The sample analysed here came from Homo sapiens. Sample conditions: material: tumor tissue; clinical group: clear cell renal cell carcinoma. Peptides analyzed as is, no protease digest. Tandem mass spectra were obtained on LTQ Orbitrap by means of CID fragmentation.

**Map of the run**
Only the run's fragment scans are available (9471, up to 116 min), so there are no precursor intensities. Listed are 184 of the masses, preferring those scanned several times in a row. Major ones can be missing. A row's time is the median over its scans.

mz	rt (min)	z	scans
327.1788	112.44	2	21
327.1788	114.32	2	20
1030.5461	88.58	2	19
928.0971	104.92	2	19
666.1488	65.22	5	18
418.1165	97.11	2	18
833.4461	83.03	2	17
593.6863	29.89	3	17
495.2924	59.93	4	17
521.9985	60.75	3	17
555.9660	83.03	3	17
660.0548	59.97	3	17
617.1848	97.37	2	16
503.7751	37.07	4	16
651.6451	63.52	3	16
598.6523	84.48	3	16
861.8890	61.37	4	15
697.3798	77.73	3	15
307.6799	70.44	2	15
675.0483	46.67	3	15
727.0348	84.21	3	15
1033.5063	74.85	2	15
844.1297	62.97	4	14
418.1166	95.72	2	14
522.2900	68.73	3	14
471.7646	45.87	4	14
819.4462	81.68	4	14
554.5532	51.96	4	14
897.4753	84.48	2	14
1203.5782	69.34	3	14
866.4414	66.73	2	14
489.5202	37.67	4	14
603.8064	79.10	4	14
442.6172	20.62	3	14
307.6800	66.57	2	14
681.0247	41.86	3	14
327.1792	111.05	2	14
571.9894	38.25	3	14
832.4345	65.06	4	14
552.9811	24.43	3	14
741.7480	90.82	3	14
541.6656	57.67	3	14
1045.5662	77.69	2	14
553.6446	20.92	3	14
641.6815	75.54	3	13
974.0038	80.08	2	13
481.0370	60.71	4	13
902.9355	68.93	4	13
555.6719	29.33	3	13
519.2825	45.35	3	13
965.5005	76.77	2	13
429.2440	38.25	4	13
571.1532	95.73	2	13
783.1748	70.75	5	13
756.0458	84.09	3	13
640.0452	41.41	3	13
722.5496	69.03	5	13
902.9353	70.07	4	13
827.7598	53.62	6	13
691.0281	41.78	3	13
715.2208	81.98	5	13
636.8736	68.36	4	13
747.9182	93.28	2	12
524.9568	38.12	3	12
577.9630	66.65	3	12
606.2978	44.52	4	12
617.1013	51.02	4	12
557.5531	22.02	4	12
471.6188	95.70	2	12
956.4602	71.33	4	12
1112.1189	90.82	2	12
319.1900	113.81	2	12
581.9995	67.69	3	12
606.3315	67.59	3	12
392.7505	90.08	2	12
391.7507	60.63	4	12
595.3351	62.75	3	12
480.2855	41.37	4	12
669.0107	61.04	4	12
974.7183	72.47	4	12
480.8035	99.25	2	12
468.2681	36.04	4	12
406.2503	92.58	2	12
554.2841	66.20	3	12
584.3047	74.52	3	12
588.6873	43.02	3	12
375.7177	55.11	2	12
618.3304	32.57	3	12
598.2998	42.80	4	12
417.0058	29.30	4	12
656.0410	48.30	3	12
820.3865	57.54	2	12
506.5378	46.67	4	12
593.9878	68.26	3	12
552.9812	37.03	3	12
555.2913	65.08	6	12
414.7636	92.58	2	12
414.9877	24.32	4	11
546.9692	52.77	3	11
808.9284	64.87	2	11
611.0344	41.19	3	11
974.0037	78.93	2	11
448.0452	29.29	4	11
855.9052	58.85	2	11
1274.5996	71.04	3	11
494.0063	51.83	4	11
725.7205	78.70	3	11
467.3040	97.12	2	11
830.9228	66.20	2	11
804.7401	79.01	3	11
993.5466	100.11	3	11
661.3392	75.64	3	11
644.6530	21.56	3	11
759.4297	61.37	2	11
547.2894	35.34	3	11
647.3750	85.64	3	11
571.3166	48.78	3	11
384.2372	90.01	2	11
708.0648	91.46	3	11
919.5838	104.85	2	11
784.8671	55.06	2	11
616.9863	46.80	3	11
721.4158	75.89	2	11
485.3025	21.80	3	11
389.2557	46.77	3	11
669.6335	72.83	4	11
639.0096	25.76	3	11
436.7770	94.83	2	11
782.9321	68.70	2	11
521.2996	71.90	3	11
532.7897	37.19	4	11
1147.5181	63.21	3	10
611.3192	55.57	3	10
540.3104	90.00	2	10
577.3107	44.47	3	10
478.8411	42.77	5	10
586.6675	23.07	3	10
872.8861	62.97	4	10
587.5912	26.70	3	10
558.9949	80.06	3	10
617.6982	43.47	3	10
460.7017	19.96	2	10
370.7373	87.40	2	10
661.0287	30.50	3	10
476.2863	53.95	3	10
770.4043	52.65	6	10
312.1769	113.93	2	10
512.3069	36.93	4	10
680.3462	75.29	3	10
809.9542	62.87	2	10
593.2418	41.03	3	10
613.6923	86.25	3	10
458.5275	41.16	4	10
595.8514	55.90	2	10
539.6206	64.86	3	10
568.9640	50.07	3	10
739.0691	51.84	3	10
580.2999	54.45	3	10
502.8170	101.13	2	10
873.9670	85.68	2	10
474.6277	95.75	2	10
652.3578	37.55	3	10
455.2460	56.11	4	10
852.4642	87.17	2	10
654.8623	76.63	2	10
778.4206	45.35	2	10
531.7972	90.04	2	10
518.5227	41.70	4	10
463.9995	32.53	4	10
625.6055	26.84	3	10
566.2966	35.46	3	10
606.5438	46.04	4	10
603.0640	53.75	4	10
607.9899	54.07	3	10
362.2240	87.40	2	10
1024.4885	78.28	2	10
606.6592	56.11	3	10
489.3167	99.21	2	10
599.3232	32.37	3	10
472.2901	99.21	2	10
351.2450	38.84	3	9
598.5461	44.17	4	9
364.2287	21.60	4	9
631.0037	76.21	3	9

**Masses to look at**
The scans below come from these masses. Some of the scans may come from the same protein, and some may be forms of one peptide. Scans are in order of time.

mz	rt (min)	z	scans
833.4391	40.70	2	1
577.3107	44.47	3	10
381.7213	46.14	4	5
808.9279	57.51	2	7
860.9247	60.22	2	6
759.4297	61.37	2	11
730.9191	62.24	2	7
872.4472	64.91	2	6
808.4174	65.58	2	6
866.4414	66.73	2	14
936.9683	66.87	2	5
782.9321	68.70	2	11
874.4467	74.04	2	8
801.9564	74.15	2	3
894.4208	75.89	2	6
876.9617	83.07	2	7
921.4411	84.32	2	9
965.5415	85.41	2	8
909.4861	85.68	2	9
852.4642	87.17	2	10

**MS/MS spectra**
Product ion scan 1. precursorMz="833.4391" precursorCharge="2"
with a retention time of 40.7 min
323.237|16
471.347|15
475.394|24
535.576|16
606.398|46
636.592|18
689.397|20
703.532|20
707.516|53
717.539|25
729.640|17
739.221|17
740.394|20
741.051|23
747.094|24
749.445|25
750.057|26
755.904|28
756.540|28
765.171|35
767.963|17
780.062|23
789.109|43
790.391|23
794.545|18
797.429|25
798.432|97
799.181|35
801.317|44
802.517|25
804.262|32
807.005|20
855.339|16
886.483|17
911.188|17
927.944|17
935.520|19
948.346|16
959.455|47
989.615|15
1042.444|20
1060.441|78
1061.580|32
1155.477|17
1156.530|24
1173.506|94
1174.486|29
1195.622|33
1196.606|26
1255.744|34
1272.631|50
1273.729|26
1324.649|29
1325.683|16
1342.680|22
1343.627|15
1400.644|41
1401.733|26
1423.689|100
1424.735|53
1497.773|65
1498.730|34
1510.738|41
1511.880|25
Call: APPKVLTKCQEEVSH (more likely than not)
From: HLA class II histocompatibility antigen gamma chain (CD74, P04233), if the peptide is right
Matched peaks:
959.455: y8
1060.441: y9
1272.631: y11
1497.773: y13
606.398: b6
1195.622: b11
1324.649: b12
1510.738: b14
755.904: b14++
1042.444: y9-H2O
1156.530: y10-NH3
740.394: y13-H2O++
1196.606: b11 isotope

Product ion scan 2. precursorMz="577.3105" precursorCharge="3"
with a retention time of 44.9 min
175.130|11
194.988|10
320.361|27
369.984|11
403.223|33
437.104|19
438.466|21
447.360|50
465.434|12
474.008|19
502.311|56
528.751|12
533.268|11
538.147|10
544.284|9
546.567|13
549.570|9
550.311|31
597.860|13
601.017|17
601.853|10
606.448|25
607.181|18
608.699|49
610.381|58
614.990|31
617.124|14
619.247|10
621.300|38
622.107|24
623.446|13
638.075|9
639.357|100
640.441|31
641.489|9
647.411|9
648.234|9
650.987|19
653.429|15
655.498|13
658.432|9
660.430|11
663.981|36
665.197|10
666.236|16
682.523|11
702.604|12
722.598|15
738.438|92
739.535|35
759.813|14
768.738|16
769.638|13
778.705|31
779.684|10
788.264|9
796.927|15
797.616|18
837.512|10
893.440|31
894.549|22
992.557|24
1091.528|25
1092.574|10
Call: HGNQIATNGVVHVIDR (highly likely)
From: Periostin (POSTN, Q15063)
Matched peaks:
403.223: y3
502.311: y4
639.357: y5
738.438: y6
837.512: y7
894.549: y8
796.927: y15++
621.300: b6
893.440: b9
1091.528: b11
1092.574: y10-NH3
533.268: b5-NH3

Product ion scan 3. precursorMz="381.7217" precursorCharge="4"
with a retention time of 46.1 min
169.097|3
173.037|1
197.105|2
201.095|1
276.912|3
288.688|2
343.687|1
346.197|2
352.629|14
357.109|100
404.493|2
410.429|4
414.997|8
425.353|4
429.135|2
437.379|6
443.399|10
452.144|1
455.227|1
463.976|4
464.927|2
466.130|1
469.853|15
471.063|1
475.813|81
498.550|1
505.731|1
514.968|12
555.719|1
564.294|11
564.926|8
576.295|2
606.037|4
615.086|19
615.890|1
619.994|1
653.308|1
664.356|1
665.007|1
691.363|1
Call: VPVTVTVHDFPGKK (about even)
From: Complement C3 (C3, P01024), if the peptide is right
Matched peaks:
288.688: y5++
691.363: y6
346.197: y6++
564.294: y10++
664.356: y12++
455.227: y8-H2O++

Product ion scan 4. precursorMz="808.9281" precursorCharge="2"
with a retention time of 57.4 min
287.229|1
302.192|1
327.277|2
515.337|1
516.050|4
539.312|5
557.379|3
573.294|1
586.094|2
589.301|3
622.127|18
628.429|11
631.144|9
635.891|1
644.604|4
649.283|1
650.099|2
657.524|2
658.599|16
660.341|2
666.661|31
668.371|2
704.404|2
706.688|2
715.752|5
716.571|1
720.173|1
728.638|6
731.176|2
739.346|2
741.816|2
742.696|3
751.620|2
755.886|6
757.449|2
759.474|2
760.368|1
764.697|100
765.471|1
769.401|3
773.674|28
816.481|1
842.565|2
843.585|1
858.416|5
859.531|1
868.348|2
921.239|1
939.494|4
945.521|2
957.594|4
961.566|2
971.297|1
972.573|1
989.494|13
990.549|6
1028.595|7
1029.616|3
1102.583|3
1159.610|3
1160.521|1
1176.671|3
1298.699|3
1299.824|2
Call: VGEFRAVTELGRPDA (highly likely)
From: HLA class II histocompatibility antigen, DRB1 beta chain (HLA-DRB1, P01911)
Matched peaks:
858.416: y8
589.301: b5
660.341: b6
989.494: b9
1102.583: b10
1159.610: b11
739.346: y7-H2O
939.494: y9-H2O
1298.699: b12-NH3
755.886: b14-NH3++

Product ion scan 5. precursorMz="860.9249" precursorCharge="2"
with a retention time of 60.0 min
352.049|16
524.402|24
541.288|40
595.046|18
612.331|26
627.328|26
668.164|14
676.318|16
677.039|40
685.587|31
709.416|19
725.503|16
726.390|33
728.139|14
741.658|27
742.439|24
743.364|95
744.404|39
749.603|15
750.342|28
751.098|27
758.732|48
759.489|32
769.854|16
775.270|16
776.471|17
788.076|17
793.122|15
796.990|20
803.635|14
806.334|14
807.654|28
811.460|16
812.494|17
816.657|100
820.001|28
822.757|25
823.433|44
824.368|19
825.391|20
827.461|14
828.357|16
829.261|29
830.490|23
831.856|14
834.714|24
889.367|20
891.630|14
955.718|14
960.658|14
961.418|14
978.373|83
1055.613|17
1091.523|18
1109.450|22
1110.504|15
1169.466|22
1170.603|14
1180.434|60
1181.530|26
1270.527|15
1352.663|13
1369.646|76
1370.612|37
Call: AKNQVAMNPTNTVFDA (highly likely)
From: Heat shock cognate 71 kDa protein (HSPA8, P11142)
Matched peaks:
1109.450: y10
825.391: y15++
541.288: b5
612.331: b6
743.364: b7
1369.646: b13
961.418: y9-NH3
1352.663: b13-NH3
676.318: b13-H2O++
750.342: b14-NH3++

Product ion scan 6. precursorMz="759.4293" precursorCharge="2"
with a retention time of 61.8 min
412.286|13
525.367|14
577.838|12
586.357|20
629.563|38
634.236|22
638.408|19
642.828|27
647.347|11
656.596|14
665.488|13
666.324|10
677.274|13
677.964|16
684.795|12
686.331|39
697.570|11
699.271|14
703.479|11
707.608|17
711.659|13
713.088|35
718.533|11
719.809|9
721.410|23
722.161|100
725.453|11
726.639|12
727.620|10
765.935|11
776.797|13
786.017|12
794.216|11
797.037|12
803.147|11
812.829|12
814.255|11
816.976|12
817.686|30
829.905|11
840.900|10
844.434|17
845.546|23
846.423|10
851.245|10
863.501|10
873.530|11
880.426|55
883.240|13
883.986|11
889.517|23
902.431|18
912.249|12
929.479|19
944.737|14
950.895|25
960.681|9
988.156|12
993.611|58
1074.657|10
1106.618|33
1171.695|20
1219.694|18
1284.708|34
Call: AQVIILNHPGQISAG (highly likely)
From: Elongation factor 1-alpha 1 (EEF1A1, P68104) (or a close relative)
Matched peaks:
880.426: y9
1106.618: y11
1219.694: y12
638.408: b6
889.517: b8
1171.695: b11
1284.708: b12
577.838: b11-NH3++

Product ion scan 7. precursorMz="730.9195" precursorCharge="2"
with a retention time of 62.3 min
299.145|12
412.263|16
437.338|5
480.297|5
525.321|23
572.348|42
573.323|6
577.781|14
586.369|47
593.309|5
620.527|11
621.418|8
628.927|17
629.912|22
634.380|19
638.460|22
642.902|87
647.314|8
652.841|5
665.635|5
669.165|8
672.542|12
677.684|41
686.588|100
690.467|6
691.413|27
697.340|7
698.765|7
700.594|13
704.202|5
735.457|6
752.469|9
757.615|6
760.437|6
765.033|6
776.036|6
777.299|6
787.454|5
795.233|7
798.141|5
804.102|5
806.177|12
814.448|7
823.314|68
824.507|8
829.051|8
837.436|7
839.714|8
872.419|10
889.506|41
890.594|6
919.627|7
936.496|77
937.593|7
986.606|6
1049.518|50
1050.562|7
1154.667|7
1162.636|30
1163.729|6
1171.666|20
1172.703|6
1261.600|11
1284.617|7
Call: AQVIILNHPGQISA (more likely than not)
From: Elongation factor 1-alpha 1 (EEF1A1, P68104) (or a close relative), if the peptide is right
Matched peaks:
936.496: y9
1162.636: y11
412.263: b4
525.321: b5
752.469: b7
889.506: b8
986.606: b9
1171.666: b11
642.902: b12++
573.323: y11-NH3++
621.418: b6-NH3
735.457: b7-NH3
1154.667: b11-NH3
634.380: b12-NH3++

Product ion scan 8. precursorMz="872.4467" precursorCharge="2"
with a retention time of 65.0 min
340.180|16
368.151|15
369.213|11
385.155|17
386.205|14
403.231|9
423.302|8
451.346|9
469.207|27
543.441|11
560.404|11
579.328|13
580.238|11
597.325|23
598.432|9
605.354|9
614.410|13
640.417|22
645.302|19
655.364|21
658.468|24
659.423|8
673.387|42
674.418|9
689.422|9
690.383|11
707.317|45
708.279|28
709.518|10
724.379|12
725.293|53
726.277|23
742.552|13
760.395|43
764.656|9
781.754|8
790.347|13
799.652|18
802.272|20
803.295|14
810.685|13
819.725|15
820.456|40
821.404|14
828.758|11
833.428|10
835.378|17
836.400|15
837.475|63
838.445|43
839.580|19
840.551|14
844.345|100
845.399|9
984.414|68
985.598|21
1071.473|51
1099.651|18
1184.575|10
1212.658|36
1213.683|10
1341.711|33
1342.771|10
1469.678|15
Call: SQDKTLSLPELEQQQ (more likely than not)
From: Apolipoprotein A-IV (APOA4, P06727), if the peptide is right
Matched peaks:
645.302: y5
760.395: b7
1212.658: b11
1341.711: b12
655.364: b6-H2O

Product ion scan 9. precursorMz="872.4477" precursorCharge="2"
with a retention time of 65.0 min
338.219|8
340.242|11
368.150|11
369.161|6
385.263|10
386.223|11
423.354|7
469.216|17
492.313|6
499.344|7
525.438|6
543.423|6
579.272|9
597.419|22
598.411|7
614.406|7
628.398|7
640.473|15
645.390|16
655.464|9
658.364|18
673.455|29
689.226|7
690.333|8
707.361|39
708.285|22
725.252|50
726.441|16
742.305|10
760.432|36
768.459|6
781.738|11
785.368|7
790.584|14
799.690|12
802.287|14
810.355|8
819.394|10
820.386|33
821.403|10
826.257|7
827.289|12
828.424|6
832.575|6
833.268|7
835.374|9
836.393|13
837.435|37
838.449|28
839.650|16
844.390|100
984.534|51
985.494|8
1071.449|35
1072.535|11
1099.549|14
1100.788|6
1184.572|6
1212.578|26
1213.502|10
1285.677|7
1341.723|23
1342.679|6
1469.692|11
Call: SQDKTLSLPELEQQQ (more likely than not)
From: Apolipoprotein A-IV (APOA4, P06727), if the peptide is right
Matched peaks:
984.534: y8
1184.572: y10
1285.677: y11
707.361: y12++
1099.549: b10
1341.723: b12
1469.692: b13
820.386: y14-NH3++

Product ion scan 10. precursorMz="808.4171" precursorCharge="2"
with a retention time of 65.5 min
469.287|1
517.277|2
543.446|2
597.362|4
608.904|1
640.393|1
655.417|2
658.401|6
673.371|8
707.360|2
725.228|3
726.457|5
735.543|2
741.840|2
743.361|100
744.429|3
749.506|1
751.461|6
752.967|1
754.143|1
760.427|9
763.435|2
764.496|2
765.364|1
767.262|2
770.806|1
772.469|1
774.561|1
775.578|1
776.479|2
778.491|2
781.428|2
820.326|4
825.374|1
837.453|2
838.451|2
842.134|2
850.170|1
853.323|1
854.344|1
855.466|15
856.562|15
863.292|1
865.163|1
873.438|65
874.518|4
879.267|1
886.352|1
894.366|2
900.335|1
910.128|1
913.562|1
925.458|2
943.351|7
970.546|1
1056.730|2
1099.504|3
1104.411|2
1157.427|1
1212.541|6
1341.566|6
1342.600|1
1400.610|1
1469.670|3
Call: SQDKTLSLPELEQQ (less likely)
From: Apolipoprotein A-IV (APOA4, P06727), if the peptide is right
Matched peaks:
517.277: y4
743.361: y6
673.371: b6
970.546: b9
838.451: y7-H2O
855.466: b8-H2O

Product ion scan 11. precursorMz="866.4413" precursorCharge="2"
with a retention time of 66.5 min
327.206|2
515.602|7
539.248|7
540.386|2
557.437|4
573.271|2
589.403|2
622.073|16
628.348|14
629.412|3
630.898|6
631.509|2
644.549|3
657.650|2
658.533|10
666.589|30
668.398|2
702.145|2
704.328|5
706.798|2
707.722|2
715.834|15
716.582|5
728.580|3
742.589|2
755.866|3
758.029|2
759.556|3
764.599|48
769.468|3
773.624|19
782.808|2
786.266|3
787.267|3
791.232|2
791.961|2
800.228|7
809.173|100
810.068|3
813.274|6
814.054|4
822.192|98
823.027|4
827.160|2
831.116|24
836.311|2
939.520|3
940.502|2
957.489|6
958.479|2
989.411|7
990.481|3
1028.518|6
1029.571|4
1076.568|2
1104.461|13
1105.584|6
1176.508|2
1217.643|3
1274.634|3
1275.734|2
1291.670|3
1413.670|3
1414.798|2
Call: DVGEFRAVTELGRPDA (highly likely)
From: HLA class II histocompatibility antigen, DRB1 beta chain (HLA-DRB1, P01911)
Matched peaks:
628.348: y6
957.489: y9
1028.518: y10
704.328: b6
1217.643: b11
1274.634: b12
939.520: y9-H2O
940.502: y9-NH3
958.479: b9-NH3
1413.670: b13-NH3
755.866: b14-NH3++

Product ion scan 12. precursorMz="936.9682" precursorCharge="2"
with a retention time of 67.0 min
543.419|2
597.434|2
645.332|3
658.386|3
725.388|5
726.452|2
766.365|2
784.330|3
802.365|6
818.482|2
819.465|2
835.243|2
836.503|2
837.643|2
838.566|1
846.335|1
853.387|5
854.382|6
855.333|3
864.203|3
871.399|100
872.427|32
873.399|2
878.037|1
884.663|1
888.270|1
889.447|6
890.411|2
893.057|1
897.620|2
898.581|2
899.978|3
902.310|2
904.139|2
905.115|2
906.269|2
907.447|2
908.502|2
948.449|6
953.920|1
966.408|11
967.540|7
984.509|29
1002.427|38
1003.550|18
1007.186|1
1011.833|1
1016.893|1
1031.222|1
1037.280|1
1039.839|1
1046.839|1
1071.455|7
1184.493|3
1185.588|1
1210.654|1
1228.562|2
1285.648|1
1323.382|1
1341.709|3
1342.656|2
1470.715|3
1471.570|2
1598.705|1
Call: ESQDKTLSLPELEQQQ (more likely than not)
From: Apolipoprotein A-IV (APOA4, P06727), if the peptide is right
Matched peaks:
645.332: y5
871.399: y7
984.509: y8
1285.648: y11
872.427: y15++
802.365: b7
889.447: b8
1228.562: b11
1341.709: b12
1470.715: b13
853.387: y7-H2O
854.382: y7-NH3

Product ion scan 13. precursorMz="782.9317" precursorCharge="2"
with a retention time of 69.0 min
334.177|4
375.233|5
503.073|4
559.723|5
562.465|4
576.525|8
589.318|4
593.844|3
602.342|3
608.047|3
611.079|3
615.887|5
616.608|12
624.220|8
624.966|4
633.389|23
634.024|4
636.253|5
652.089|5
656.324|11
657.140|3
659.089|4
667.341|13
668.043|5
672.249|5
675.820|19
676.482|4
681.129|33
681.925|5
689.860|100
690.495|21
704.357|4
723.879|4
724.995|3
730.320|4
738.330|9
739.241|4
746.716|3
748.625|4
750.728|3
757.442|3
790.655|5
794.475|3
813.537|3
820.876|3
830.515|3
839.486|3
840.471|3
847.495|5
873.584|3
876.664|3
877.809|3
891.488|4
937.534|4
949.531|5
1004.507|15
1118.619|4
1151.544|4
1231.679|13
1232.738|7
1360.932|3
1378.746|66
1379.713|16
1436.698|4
Call: KNYRIDTINLFPA (about even)
From: Ceruloplasmin (CP, P00450), if the peptide is right
Matched peaks:
334.177: y3
1436.698: y12
891.488: b7
1118.619: b9
1231.679: b10
1378.746: b11
689.860: b11++
757.442: y7-H2O

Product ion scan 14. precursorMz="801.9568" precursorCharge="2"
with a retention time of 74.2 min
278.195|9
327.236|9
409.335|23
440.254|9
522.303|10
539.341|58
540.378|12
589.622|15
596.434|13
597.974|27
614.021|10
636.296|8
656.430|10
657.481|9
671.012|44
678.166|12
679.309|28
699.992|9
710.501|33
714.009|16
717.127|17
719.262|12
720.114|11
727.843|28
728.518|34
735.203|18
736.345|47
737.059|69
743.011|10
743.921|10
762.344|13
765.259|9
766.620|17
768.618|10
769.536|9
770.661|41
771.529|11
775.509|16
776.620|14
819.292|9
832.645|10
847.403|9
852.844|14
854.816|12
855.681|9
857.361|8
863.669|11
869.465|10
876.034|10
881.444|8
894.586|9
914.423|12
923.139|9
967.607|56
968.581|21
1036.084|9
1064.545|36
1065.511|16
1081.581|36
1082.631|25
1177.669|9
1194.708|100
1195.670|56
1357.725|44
Call: VARIVGNSGLNIYNL (more likely than not)
From: Lysosomal protective protein (CTSA, P10619), if the peptide is right
Matched peaks:
522.303: y4
1064.545: y10
967.607: b10
1081.581: b11
1194.708: b12
1357.725: b13
743.921: y14-NH3++
1177.669: b12-NH3

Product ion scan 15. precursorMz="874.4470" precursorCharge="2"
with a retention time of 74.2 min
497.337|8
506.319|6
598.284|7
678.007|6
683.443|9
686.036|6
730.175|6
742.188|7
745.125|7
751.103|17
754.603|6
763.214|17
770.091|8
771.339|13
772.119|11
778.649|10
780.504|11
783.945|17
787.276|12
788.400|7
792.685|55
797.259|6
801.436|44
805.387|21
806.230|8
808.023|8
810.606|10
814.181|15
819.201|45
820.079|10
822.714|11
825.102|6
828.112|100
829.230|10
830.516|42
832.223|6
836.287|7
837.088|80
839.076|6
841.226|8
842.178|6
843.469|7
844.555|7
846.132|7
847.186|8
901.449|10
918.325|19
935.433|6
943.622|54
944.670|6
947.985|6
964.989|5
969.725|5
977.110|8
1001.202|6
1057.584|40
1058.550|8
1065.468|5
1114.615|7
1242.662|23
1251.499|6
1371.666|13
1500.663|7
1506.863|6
Call: IQVRWFLNGQEETAG (highly likely)
From: HLA class II histocompatibility antigen, DP beta 1 chain (HLA-DPB1, P04440)
Matched peaks:
1065.468: y10
497.337: b4
1057.584: b8
1114.615: b9
1242.662: b10
1371.666: b11
801.436: b13++

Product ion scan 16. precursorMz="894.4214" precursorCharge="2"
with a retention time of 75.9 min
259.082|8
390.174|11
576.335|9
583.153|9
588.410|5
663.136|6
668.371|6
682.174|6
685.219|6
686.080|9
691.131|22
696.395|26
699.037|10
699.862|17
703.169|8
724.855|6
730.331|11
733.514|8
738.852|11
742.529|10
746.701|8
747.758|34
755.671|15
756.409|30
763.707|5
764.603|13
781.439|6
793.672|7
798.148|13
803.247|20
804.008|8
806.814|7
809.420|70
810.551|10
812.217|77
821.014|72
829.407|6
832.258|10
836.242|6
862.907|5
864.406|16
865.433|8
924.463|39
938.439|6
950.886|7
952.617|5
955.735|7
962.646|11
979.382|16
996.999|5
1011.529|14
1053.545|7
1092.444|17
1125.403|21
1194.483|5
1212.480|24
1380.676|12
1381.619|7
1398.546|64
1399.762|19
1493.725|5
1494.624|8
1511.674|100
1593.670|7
Call: GHPQYLLDSNSWIEE (more likely than not)
From: Complement C4-A (C4A, P0C0L4) (or a close relative), if the peptide is right
Matched peaks:
390.174: y3
864.406: y7
979.382: y8
1092.444: y9
1593.670: y13
809.420: b7
924.463: b8
1011.529: b9
1511.674: b13
259.082: y2-H2O
1380.676: b12-H2O
1381.619: b12-NH3
1493.725: b13-H2O
1494.624: b13-NH3

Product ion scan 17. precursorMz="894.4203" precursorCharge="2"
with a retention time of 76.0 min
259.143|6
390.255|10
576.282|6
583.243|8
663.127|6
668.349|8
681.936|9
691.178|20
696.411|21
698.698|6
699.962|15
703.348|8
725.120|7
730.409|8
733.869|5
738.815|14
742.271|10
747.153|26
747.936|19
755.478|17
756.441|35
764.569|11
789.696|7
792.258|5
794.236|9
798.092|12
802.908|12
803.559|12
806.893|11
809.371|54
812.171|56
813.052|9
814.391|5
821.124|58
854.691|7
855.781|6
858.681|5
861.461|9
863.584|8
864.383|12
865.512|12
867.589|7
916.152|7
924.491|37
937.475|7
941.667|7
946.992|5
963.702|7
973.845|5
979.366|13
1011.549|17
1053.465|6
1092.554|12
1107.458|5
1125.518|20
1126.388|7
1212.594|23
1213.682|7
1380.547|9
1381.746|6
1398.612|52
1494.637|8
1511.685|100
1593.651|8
Call: GHPQYLLDSNSWIEE (more likely than not)
From: Complement C4-A (C4A, P0C0L4) (or a close relative), if the peptide is right
Matched peaks:
576.282: y4
864.383: y7
979.366: y8
583.243: b5
924.491: b8
1125.518: b10
1212.594: b11
1398.612: b12
1511.685: b13
1494.637: b13-NH3

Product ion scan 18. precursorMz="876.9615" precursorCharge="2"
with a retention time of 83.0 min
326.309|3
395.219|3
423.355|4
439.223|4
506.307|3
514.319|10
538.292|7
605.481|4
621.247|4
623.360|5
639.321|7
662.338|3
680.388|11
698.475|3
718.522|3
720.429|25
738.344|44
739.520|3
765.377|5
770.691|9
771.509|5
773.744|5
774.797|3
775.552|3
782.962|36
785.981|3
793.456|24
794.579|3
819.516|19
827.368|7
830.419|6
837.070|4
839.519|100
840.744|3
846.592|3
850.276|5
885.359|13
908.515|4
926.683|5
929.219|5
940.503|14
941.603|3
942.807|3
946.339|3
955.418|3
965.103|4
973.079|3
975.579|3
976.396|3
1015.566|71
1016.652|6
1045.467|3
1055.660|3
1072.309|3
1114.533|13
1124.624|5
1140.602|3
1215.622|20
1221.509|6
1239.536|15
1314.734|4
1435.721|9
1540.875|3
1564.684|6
Call: DPPEVTVFPKEPVELG (about even)
From: HLA class II histocompatibility antigen, DP alpha 1 chain (HLA-DPA1, P20036), if the peptide is right
Matched peaks:
1015.566: y9
1215.622: y11
1314.734: y12
1540.875: y14
639.321: b6
738.344: b7
1435.721: b13
830.419: b15-H2O++

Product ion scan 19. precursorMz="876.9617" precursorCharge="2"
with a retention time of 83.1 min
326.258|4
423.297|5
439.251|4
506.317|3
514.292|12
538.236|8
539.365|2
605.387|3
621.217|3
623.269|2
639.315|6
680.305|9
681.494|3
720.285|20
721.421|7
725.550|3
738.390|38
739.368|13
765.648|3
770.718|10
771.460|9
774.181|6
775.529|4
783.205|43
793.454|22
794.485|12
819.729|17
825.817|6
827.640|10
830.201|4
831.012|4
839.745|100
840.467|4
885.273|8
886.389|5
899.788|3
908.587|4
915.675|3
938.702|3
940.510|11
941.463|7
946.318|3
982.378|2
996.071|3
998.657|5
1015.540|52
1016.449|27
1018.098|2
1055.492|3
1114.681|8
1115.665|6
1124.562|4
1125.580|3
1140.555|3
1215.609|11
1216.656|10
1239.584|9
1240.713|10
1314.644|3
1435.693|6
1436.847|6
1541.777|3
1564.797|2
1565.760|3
Call: DPPEVTVFPKEPVELG (less likely)
From: HLA class II histocompatibility antigen, DP alpha 1 chain (HLA-DPA1, P20036), if the peptide is right
Matched peaks:
514.292: y5
1015.540: y9
538.236: b5
639.315: b6
738.390: b7
1239.584: b11
1435.693: b13
1564.797: b14
439.251: int(PVEL)

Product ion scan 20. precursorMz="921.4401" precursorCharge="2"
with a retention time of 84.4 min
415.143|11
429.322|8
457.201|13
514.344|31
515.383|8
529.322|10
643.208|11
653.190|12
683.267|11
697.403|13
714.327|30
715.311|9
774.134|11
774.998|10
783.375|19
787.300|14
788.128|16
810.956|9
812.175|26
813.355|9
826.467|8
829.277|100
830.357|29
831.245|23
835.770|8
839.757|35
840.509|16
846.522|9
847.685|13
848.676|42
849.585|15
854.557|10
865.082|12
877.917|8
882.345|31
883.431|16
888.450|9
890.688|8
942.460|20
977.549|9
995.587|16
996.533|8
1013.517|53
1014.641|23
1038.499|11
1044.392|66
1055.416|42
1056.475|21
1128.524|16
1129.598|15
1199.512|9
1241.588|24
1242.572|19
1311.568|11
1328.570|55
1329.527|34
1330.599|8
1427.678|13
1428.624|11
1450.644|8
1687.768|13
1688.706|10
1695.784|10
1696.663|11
Call: GPPYVSWLIDANHNMQ (more likely than not)
From: Endoglin (ENG, P17813), if the peptide is right
Matched peaks:
714.327: y6
1241.588: y10
1328.570: y11
1427.678: y12
1687.768: y14
1013.517: b9
1128.524: b10
1695.784: b15
1038.499: y9-NH3
1311.568: y11-NH3
1242.572: y10 isotope

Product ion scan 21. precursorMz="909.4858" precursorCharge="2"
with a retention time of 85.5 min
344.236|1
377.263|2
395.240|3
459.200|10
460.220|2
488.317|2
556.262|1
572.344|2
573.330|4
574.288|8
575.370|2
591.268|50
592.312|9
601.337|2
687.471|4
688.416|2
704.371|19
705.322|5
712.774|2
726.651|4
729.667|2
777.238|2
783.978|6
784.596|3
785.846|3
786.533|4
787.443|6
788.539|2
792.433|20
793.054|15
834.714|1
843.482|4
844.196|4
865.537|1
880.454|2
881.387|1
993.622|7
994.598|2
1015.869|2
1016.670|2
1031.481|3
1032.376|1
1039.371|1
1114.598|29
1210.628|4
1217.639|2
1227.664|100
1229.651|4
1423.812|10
Call: AYPRISVNNVLPVFDN (highly likely)
From: Cathepsin D (CTSD, P07339)
Matched peaks:
591.268: y5
704.371: y6
1031.481: y9
1217.639: y11
792.433: y14++
601.337: b5
787.443: b7
1114.598: b10
1227.664: b11
1423.812: b13
843.482: b15++
1210.628: b11-NH3

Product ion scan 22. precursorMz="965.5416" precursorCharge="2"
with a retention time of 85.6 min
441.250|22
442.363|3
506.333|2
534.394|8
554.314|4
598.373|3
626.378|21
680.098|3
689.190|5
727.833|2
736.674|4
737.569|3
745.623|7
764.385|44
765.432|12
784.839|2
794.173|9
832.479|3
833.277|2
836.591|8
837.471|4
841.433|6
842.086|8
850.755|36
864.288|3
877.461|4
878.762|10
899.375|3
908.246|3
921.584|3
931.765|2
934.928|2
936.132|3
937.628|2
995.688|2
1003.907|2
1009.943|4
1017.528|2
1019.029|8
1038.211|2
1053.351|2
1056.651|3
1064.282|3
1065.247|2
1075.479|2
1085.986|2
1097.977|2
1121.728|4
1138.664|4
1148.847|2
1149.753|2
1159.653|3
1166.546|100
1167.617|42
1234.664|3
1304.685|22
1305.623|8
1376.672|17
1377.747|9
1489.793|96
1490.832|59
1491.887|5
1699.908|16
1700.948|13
Call: SSPRVVPNESIPIIPIPD (less likely)
From: Receptor-type tyrosine-protein phosphatase gamma (PTPRG, P23470), if the peptide is right
Matched peaks:
441.250: y4
554.314: y5
1304.685: y12
626.378: b6
837.471: b8
1489.793: b14
1699.908: b16

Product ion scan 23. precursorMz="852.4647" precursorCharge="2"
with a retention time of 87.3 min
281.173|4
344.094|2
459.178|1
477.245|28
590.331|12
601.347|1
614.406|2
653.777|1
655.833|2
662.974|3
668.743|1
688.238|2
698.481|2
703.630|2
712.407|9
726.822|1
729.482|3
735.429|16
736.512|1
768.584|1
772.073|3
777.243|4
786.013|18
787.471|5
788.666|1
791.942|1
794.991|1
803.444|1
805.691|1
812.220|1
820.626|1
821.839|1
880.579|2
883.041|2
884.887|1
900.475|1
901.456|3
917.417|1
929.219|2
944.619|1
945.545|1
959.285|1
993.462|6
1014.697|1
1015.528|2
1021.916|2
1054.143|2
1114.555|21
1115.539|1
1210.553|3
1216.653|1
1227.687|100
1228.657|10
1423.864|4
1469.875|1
Relative to scan 21, this peptide measures about 114.04 Da lighter. Shared peaks include that scan's b5 and b11. Moved by the same mass, divided by the ion's charge: that scan's y6 to 590.331 (y5 here), y14++ to 735.429 (y13++ here).
Call: AYPRISVNNVLPVFD (almost certain)
From: Cathepsin D (CTSD, P07339)
Matched peaks:
477.245: y4
590.331: y5
803.444: y7
1216.653: y11
735.429: y13++
601.347: b5
787.471: b7
901.456: b8
1015.528: b9
1227.687: b11
712.407: b13++
900.475: y8-NH3

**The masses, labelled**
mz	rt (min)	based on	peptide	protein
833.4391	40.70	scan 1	APPKVLTKCQEEVSH (uncertain)	CD74, if the peptide is right
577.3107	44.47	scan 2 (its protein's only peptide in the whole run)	HGNQIATNGVVHVIDR	POSTN (rests on one peptide)
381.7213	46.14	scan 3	VPVTVTVHDFPGKK (only a guess)	C3, if the peptide is right
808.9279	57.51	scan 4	VGEFRAVTELGRPDA	HLA-DRB1
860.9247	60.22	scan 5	AKNQVAMNPTNTVFDA	HSPA8
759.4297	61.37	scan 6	AQVIILNHPGQISAG	EEF1A1 (or a close relative)
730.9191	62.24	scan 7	AQVIILNHPGQISA (uncertain)	EEF1A1 (or a close relative), if the peptide is right
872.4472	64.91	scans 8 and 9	SQDKTLSLPELEQQQ (uncertain)	APOA4, if the peptide is right
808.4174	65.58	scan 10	SQDKTLSLPELEQQ (only a guess)	APOA4, if the peptide is right
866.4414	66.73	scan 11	DVGEFRAVTELGRPDA	HLA-DRB1
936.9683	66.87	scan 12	ESQDKTLSLPELEQQQ (uncertain)	APOA4, if the peptide is right
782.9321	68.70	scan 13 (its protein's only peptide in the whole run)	KNYRIDTINLFPA (only a guess)	CP, if the peptide is right (rests on one peptide)
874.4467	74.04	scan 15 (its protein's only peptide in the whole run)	IQVRWFLNGQEETAG	HLA-DPB1 (rests on one peptide)
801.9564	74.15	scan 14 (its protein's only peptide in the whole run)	VARIVGNSGLNIYNL (uncertain)	CTSA, if the peptide is right (rests on one peptide)
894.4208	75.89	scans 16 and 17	GHPQYLLDSNSWIEE (uncertain)	C4A (or a close relative), if the peptide is right
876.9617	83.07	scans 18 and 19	DPPEVTVFPKEPVELG (only a guess)	HLA-DPA1, if the peptide is right
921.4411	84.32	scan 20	GPPYVSWLIDANHNMQ (uncertain)	ENG, if the peptide is right
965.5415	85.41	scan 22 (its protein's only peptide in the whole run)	SSPRVVPNESIPIIPIPD (only a guess)	PTPRG, if the peptide is right (rests on one peptide)
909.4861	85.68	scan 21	AYPRISVNNVLPVFDN	CTSD
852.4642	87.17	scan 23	AYPRISVNNVLPVFD	CTSD

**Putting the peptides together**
- Scans 4 and 11: 2 peptides of HLA class II histocompatibility antigen, DRB1 beta chain (HLA-DRB1, P01911). These scans cover residues 72-87 of its 266 residues.
- Scans 21 and 23: 2 peptides of Cathepsin D (CTSD, P07339). These scans cover residues 202-217 of its 412 residues.